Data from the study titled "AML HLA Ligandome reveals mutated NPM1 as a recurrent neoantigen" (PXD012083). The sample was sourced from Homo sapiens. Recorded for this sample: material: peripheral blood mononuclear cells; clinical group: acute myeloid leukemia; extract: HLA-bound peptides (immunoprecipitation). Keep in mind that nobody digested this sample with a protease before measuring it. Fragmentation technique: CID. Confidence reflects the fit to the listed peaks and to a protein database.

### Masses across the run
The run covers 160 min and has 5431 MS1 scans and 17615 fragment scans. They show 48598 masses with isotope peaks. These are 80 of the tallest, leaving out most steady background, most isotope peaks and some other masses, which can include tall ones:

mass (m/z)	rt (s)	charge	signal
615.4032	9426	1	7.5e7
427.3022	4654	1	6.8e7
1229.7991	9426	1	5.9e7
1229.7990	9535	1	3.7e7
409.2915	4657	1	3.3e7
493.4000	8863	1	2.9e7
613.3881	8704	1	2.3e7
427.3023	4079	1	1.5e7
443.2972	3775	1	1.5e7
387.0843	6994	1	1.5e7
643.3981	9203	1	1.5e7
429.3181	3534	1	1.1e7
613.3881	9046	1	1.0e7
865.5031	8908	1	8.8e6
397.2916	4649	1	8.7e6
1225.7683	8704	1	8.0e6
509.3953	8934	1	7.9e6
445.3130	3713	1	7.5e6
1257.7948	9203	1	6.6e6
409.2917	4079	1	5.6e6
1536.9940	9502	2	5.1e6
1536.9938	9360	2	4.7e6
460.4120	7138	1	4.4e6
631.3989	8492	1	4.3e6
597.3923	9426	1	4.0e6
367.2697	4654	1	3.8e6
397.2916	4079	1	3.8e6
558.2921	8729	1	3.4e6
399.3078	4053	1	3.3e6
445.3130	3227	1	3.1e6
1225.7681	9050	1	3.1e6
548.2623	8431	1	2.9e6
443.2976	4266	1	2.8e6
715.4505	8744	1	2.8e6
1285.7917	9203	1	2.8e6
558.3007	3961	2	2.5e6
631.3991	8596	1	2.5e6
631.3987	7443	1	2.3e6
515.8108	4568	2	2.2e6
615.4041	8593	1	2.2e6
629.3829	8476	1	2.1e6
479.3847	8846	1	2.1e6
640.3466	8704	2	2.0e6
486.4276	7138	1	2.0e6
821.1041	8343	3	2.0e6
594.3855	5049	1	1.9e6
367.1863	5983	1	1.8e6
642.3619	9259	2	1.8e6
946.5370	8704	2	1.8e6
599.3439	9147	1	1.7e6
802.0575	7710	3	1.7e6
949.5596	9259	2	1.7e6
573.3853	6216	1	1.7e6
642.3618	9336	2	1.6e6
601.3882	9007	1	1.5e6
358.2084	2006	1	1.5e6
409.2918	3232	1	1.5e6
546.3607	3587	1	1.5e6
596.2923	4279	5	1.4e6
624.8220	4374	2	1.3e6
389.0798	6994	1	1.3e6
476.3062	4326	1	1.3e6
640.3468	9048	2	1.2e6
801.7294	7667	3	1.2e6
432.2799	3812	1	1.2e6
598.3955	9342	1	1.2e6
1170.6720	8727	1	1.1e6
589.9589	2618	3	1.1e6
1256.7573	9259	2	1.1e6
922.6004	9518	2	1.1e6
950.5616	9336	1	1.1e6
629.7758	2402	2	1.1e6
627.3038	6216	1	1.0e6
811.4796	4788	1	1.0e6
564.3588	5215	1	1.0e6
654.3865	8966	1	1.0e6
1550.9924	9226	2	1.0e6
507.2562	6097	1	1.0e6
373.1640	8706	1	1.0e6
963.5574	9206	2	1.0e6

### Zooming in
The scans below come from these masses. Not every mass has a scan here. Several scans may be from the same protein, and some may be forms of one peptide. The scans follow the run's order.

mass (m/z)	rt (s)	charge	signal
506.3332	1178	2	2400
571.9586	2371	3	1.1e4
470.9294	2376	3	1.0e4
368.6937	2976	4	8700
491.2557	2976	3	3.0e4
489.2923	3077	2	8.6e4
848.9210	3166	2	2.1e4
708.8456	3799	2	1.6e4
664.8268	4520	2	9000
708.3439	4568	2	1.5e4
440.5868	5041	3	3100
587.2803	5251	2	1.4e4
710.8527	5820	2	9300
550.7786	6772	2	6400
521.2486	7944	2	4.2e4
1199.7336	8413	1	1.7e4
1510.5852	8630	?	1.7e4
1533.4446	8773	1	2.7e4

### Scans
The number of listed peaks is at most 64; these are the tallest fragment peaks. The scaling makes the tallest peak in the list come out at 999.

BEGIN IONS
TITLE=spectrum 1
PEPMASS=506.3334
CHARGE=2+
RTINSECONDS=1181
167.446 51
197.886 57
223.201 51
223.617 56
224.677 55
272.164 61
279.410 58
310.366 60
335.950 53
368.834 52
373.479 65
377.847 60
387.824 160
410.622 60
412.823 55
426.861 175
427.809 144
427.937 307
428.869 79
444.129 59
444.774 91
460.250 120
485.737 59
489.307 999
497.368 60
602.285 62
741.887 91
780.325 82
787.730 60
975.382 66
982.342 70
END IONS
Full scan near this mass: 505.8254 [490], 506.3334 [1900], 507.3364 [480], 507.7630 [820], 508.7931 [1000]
Peak assignments: no assignments
Sequence: unassigned

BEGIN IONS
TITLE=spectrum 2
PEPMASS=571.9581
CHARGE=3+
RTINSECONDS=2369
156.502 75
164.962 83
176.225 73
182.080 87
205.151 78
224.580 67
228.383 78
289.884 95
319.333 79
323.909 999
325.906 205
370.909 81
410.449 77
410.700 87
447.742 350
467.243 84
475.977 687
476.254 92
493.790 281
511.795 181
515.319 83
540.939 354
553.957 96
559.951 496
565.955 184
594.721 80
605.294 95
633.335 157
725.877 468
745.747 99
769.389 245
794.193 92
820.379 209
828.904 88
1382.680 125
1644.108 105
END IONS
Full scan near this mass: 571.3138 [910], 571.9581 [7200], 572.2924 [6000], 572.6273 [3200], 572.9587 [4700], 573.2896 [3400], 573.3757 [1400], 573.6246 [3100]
Peak assignments: 725.88 [b15^2+] | 447.74 [b9^2+] | 769.39 [b16^2+] | 820.38 [y9] | 565.96 [prec-18^3+] | 633.34 [b13^2+] | 605.29 [y6] | 476.25 [b10^2+] | 410.70 [y9^2+] | 467.24 [y10^2+]
Sequence: QERPGAAAIGSARGQSTG 90%
From: Ataxin-2-like protein (ATXN2L, Q8WWM7)

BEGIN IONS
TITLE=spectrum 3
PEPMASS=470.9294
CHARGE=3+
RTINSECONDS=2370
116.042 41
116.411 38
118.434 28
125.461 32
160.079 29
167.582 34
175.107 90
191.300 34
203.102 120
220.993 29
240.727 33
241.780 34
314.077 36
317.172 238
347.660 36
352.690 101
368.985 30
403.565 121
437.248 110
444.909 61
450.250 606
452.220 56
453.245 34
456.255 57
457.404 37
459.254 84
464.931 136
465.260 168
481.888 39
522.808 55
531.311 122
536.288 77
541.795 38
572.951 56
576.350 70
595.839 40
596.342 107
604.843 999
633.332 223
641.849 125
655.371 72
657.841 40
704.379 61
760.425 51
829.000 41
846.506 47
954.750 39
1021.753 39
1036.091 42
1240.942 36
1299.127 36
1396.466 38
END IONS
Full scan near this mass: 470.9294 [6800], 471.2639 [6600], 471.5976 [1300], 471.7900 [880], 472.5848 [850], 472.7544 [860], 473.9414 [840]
Peak assignments: 604.84 [y10^2+] | 317.17 [y5^2+] | 633.33 [y5] | 465.26 [prec-17^3+] | 464.93 [prec-18^3+] | 531.31 [y9^2+] | 403.57 [y10^3+] | 203.10 [b2] | 437.25 [y11^3+] | 352.69 [y6^2+] | 175.11 [a2] | 536.29 [y4] | 655.37 [y11^2+] | 704.38 [y6] | 760.43 [b7-18] | 595.84 [y10-18^2+]
Sequence: TTFTKKAPFQNK 99%
From: Zinc finger RNA-binding protein (ZFR, Q96KR1)

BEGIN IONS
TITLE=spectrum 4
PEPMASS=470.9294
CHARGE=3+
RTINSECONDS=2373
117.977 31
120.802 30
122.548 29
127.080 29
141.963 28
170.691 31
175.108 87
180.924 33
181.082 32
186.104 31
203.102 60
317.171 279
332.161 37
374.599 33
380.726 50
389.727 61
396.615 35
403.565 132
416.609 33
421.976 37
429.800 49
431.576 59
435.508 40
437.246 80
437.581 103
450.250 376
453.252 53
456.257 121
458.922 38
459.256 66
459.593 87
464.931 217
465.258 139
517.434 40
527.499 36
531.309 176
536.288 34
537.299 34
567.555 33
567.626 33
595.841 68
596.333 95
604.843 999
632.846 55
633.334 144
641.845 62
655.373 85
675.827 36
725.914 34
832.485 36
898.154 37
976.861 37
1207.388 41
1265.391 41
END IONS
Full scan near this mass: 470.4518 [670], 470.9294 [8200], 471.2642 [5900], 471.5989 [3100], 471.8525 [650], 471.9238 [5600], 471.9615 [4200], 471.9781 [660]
Same precursor as scan 3 and at about the same time. Shared peaks include scan 3's y4, y5, y5^2+, y9^2+, y10^2+, y10^3+, y11^2+ and y11^3+.
Peak assignments: 604.84 [y10^2+] | 317.17 [y5^2+] | 464.93 [prec-18^3+] | 531.31 [y9^2+] | 633.33 [y5] | 465.26 [prec-17^3+] | 403.57 [y10^3+] | 437.58 [y11^3+ isotope] | 596.33 [y10-17^2+] | 175.11 [a2] | 655.37 [y11^2+] | 437.25 [y11^3+] | 595.84 [y10-18^2+] | 389.73 [b7^2+] | 203.10 [b2] | 380.73 [b7-18^2+] | 332.16 [b3-18] | 536.29 [y4]
Sequence: TTFTKKAPFQNK 99%
From: Zinc finger RNA-binding protein (ZFR, Q96KR1)

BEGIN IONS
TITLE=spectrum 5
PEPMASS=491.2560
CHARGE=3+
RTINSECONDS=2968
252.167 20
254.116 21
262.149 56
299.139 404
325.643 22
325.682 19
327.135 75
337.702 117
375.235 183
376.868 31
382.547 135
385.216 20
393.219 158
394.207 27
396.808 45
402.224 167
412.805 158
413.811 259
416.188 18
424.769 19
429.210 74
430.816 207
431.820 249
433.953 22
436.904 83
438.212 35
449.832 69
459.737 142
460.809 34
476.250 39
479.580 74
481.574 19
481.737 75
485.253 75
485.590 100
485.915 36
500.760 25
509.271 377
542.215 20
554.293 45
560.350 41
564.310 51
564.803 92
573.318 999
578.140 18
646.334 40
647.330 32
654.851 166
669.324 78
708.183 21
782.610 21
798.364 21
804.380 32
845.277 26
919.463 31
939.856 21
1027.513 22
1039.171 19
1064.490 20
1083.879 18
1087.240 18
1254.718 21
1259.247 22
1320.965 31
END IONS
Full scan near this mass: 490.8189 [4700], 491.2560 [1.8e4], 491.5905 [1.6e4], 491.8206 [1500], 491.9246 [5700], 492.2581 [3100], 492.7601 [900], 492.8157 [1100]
Peak assignments: 573.32 [y10^2+] | 299.14 [a2] | 509.27 [y9^2+] | 375.24 [y3] | 402.22 [y7^2+] | 654.85 [y11^2+] | 393.22 [y7-18^2+] | 459.74 [y8^2+] | 382.55 [y10^3+] | 337.70 [y6^2+] | 485.59 [prec-17^3+] | 564.80 [y10-17^2+] | 436.90 [y11^3+] | 669.32 [b5] | 327.14 [b2] | 485.25 [prec-18^3+] | 429.21 [ENGK internal] | 262.15 [y2] | 564.31 [y10-18^2+] | 554.29 [b4] | 560.35 [y5] | 646.33 [y11-17^2+] | 500.76 [y9-17^2+] | 798.36 [b6] | 252.17 [y4^2+]
Sequence: YYKVDENGKISR 99%
From: Ubiquitin-ribosomal protein eS31 fusion protein (RPS27A, P62979)

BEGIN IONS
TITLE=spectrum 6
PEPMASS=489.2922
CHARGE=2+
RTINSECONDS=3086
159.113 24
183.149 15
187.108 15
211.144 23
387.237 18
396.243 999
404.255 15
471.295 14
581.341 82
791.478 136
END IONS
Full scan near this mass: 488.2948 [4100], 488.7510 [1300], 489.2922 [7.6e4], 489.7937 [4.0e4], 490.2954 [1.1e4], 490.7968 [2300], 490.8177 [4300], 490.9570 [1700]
Peak assignments: 396.24 [y7^2+] | 791.48 [y7] | 581.34 [y5] | 159.11 [a2] | 211.14 [PL internal] | 387.24 [y7-18^2+] | 187.11 [b2] | 183.15 [PL-28 internal]
Sequence: SVPLPISHK 90%
From: Ubiquitin carboxyl-terminal hydrolase 11 (USP11, P51784)

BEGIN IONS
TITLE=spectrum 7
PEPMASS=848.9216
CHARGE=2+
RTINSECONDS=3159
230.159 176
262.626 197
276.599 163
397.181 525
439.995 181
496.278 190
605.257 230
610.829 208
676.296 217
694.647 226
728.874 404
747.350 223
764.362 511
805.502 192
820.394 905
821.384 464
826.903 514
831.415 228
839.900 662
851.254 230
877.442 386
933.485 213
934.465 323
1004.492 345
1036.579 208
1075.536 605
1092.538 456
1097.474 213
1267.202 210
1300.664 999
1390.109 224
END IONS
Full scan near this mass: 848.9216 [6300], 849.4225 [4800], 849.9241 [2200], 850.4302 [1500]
Peak assignments: 1300.66 [y15] | 820.39 [y9] | 839.90 [prec-18^2+] | 1075.54 [y12] | 397.18 [b3] | 764.36 [b8] | 1092.54 [b12] | 728.87 [y16^2+] | 877.44 [b9] | 1004.49 [y11] | 934.47 [b10] | 605.26 [b6-17] | 747.35 [b8-17] | 676.30 [b7-17] | 933.49 [y10]
Sequence: (-17.03)-QERPGAAAIGSARGQSTG 90%
From: Ataxin-2-like protein (ATXN2L, Q8WWM7)

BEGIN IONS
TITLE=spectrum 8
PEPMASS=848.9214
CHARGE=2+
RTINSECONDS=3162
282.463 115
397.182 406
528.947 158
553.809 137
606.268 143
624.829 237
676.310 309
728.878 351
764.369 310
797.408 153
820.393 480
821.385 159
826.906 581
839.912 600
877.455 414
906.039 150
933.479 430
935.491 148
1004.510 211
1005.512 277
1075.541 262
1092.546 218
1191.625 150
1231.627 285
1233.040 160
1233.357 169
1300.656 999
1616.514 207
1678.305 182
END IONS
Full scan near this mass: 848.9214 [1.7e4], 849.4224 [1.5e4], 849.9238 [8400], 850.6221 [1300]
The same precursor as scan 7 and at about the same time. Recurring here: scan 7's b9, b12, y9, y10, y11, y12, y15 and y16^2+.
Peak assignments: 1300.66 [y15] | 839.91 [prec-18^2+] | 820.39 [y9] | 933.48 [y10] | 877.46 [b9] | 397.18 [b3] | 728.88 [y16^2+] | 764.37 [b8] | 676.31 [b7-17] | 1231.63 [b13-17] | 1075.54 [y12] | 624.83 [b13^2+] | 1092.55 [b12] | 1004.51 [y11]
Sequence: (-17.03)-QERPGAAAIGSARGQSTG 90%
From: Ataxin-2-like protein (ATXN2L, Q8WWM7)

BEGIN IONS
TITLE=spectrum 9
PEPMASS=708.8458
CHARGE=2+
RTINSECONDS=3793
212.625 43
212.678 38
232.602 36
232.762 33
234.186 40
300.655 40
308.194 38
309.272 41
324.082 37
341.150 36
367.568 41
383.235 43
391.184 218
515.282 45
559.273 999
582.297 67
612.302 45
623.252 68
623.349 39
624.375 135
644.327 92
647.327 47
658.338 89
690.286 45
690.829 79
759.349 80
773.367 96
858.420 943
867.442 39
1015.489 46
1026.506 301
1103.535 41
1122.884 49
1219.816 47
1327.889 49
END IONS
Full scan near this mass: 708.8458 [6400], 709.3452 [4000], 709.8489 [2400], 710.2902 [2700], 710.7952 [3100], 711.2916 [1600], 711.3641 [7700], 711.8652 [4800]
Peak assignments: 559.27 [y6] | 858.42 [b8] | 1026.51 [b10] | 391.18 [y4] | 773.37 [y8] | 644.33 [b6] | 658.34 [y7] | 759.35 [b7] | 647.33 [b13-18^2+] | 1015.49 [y10] | 515.28 [b5]
Sequence: SADKIEDVPAPSTS 90%
From: Nuclear autoantigenic sperm protein (NASP, P49321)

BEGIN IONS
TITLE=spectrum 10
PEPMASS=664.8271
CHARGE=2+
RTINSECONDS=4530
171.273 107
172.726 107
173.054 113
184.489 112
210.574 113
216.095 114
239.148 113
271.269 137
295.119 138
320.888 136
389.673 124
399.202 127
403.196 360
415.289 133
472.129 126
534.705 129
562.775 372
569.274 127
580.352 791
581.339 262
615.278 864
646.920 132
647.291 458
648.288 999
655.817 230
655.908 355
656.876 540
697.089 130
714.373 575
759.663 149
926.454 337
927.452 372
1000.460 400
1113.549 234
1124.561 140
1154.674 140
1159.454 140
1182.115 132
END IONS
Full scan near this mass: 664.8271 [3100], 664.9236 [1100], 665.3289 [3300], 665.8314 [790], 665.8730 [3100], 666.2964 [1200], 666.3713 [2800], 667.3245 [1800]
Peak assignments: 615.28 [y5] | 714.37 [b6] | 1000.46 [y8] | 562.78 [b10^2+] | 927.45 [b8 isotope] | 403.20 [y3] | 926.45 [b8] | 1113.55 [y9] | 655.82 [prec-18^2+] | 1124.56 [b10] | 216.10 [b2]
Sequence: SQIKQEPDPTW 99%
From: General transcription factor II-I (GTF2I, P78347)

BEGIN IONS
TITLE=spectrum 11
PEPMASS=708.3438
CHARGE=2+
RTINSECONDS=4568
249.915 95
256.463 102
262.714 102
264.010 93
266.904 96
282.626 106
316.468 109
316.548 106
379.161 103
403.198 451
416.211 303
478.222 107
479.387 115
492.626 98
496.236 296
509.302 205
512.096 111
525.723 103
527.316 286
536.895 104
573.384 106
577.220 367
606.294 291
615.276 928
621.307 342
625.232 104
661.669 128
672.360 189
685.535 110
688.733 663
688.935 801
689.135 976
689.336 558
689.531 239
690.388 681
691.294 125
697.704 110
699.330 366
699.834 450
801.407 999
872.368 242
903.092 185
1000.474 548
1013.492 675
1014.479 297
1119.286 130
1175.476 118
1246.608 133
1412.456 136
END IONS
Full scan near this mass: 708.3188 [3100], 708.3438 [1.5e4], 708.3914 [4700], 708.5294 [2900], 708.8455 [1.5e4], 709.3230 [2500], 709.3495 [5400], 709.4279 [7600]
Relative to scan 10, this peptide measures about 87.03 Da heavier. Shared peaks include scan 10's y3, y5 and y8. Moved by the same mass, divided by the ion's charge: scan 10's b6 to 801.41 (b7 here), b8 to 1013.49 (b9 here), b10^2+ to 606.29 (b11^2+ here).
Peak assignments: 801.41 [b7] | 615.28 [y5] | 1013.49 [b9] | 1000.47 [y8] | 403.20 [y3] | 699.83 [prec-17^2+] | 699.33 [prec-18^2+] | 621.31 [y10^2+] | 416.21 [b4] | 606.29 [b11^2+] | 872.37 [y7] | 672.36 [b6]
Sequence: SSQIKQEPDPTW 99%
From: General transcription factor II-I (GTF2I, P78347)

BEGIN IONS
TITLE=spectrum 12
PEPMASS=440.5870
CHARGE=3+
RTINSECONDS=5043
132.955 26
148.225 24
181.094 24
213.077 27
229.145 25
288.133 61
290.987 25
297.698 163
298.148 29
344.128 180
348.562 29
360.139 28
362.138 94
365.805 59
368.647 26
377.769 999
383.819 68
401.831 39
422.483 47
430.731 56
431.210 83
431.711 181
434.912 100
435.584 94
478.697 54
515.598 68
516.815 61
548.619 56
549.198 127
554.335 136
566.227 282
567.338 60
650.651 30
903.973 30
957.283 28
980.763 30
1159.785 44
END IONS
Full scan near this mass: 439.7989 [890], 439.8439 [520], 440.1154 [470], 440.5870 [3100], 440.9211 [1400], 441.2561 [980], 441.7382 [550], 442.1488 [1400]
Peak assignments: 377.77 [y6^2+] | 566.23 [b4] | 434.91 [prec-17^3+] | 516.82 [y8^2+] | 288.13 [b2] | 567.34 [y9^2+]
Sequence: WTYDPKIRLK 90%
From: Gamma-tubulin complex component 3 (TUBGCP3, Q96CW5)

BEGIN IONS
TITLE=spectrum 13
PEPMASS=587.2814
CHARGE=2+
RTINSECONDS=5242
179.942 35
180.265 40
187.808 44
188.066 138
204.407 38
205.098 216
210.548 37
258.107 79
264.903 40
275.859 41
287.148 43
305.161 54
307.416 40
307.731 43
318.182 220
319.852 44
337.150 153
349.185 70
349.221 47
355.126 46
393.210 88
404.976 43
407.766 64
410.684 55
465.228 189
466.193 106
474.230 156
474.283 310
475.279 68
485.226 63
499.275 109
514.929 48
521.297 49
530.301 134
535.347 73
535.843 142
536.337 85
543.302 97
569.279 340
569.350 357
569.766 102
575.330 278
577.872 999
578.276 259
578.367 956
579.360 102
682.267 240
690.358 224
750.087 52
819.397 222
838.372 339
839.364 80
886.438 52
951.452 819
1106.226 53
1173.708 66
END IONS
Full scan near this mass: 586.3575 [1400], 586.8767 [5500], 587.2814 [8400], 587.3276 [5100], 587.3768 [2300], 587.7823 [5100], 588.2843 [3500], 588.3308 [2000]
Peak assignments: 951.45 [b8-18] | 838.37 [b7-18] | 474.28 [y3] | 575.33 [y4] | 578.28 [prec-18^2+] | 682.27 [b6-18] | 690.36 [y5] | 819.40 [y6] | 318.18 [y2] | 205.10 [y1] | 465.23 [y7-18^2+] | 474.23 [y7^2+] | 337.15 [b3-18] | 466.19 [b4-18] | 839.36 [b7-17] | 258.11 [QE internal]
Sequence: EPQEDTRLW 99%
From: Ubiquitin carboxyl-terminal hydrolase 11 (USP11, P51784)

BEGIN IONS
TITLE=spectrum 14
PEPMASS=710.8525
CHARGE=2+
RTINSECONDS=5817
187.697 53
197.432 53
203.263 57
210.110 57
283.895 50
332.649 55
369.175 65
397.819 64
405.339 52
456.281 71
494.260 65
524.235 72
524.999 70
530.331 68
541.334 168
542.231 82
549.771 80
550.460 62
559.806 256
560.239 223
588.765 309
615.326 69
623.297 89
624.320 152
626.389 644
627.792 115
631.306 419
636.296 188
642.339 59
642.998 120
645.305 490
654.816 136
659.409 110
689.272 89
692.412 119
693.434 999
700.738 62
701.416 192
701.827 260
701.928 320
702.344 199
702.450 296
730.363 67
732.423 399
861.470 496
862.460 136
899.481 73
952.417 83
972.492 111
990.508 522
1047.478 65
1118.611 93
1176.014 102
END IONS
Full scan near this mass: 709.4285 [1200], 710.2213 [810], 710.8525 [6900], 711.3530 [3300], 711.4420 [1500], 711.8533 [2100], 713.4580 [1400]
Peak assignments: 990.51 [y8] | 861.47 [y7] | 645.31 [b10^2+] | 732.42 [y6] | 588.77 [b9^2+] | 559.81 [y9^2+] | 560.24 [b4] | 702.34 [prec-17^2+] | 636.30 [b10-18^2+] | 624.32 [y10^2+] | 972.49 [y8-18] | 1118.61 [y9] | 689.27 [b5] | 542.23 [b4-18] | 524.24 [b8^2+] | 615.33 [y10-18^2+] | 530.33 [y4] | 1047.48 [b8]
Sequence: (+42.01)-MEKEETTRELL 99%
From: Neuroblast differentiation-associated protein AHNAK (AHNAK, Q09666)

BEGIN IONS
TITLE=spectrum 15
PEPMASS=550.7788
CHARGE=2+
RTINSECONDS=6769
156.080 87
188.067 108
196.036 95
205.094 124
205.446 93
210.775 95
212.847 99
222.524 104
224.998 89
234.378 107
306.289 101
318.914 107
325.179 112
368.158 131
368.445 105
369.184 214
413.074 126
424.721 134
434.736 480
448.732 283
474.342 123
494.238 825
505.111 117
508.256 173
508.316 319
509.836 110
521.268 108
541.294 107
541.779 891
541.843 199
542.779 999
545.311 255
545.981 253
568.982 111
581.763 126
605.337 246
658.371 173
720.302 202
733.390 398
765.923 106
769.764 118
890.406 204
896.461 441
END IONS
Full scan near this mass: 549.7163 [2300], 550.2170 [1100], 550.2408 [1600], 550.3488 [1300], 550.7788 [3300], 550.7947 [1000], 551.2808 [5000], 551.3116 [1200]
Peak assignments: 541.78 [prec-18^2+] | 494.24 [y8^2+] | 896.46 [b8] | 733.39 [b7] | 448.73 [b8^2+] | 605.34 [b6] | 890.41 [y7] | 720.30 [y5] | 368.16 [y2] | 205.09 [y1]
Sequence: LPGLSHQYW 99%
From: DNA repair nuclease/redox regulator APEX1 (APEX1, P27695)

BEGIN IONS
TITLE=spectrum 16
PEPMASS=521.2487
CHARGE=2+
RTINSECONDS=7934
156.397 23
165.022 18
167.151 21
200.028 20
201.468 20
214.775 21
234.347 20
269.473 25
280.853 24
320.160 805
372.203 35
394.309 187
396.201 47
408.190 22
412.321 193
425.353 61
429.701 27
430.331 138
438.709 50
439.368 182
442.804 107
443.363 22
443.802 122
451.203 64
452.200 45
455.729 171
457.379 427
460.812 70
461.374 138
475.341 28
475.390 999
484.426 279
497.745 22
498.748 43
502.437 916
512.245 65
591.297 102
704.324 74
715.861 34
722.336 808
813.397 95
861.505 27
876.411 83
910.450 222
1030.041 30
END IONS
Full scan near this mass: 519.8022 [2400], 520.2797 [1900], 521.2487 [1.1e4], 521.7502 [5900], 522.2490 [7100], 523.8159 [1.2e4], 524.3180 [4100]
Peak assignments: 722.34 [b6] | 320.16 [y3] | 910.45 [y8] | 455.73 [y8^2+] | 591.30 [b5] | 813.40 [y7] | 876.41 [b8] | 704.32 [b6-18] | 512.25 [prec-18^2+] | 451.20 [y4] | 438.71 [b8^2+] | 429.70 [b8-18^2+]
Sequence: MPKFSMPGF 99%
From: Neuroblast differentiation-associated protein AHNAK (AHNAK, Q09666)

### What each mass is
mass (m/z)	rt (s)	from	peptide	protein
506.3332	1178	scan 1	not assigned	-
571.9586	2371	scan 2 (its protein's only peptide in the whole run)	QERPGAAAIGSARGQSTG	ATXN2L (rests on one peptide)
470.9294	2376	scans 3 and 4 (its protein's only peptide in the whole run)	TTFTKKAPFQNK	ZFR (rests on one peptide)
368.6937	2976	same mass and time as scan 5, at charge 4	YYKVDENGKISR	RPS27A
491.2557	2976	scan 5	YYKVDENGKISR	RPS27A
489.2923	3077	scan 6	SVPLPISHK	USP11
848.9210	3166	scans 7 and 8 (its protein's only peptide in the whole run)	(-17.03)-QERPGAAAIGSARGQSTG	ATXN2L (rests on one peptide)
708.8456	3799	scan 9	SADKIEDVPAPSTS	NASP
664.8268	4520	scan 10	SQIKQEPDPTW	GTF2I
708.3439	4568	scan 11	SSQIKQEPDPTW	GTF2I
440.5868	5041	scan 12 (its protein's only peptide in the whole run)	WTYDPKIRLK	TUBGCP3 (rests on one peptide)
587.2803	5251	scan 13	EPQEDTRLW	USP11
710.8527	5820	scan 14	(+42.01)-MEKEETTRELL	AHNAK
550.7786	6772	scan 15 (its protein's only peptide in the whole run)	LPGLSHQYW	APEX1 (rests on one peptide)
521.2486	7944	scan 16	MPKFSMPGF	AHNAK
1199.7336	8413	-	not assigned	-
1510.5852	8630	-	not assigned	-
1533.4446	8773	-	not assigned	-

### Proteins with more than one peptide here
- Scans 6 and 13: 2 peptides of Ubiquitin carboxyl-terminal hydrolase 11 (USP11, P51784). These scans cover residues 235-243 and 485-493 of its 963 residues.
- Scans 10 and 11: 2 peptides of General transcription factor II-I (GTF2I, P78347). These scans cover residues 987-998 of its 998 residues.
- Scans 14 and 16: 2 peptides of Neuroblast differentiation-associated protein AHNAK (AHNAK, Q09666). These scans cover residues 1-11 and 882-890 of its 5890 residues.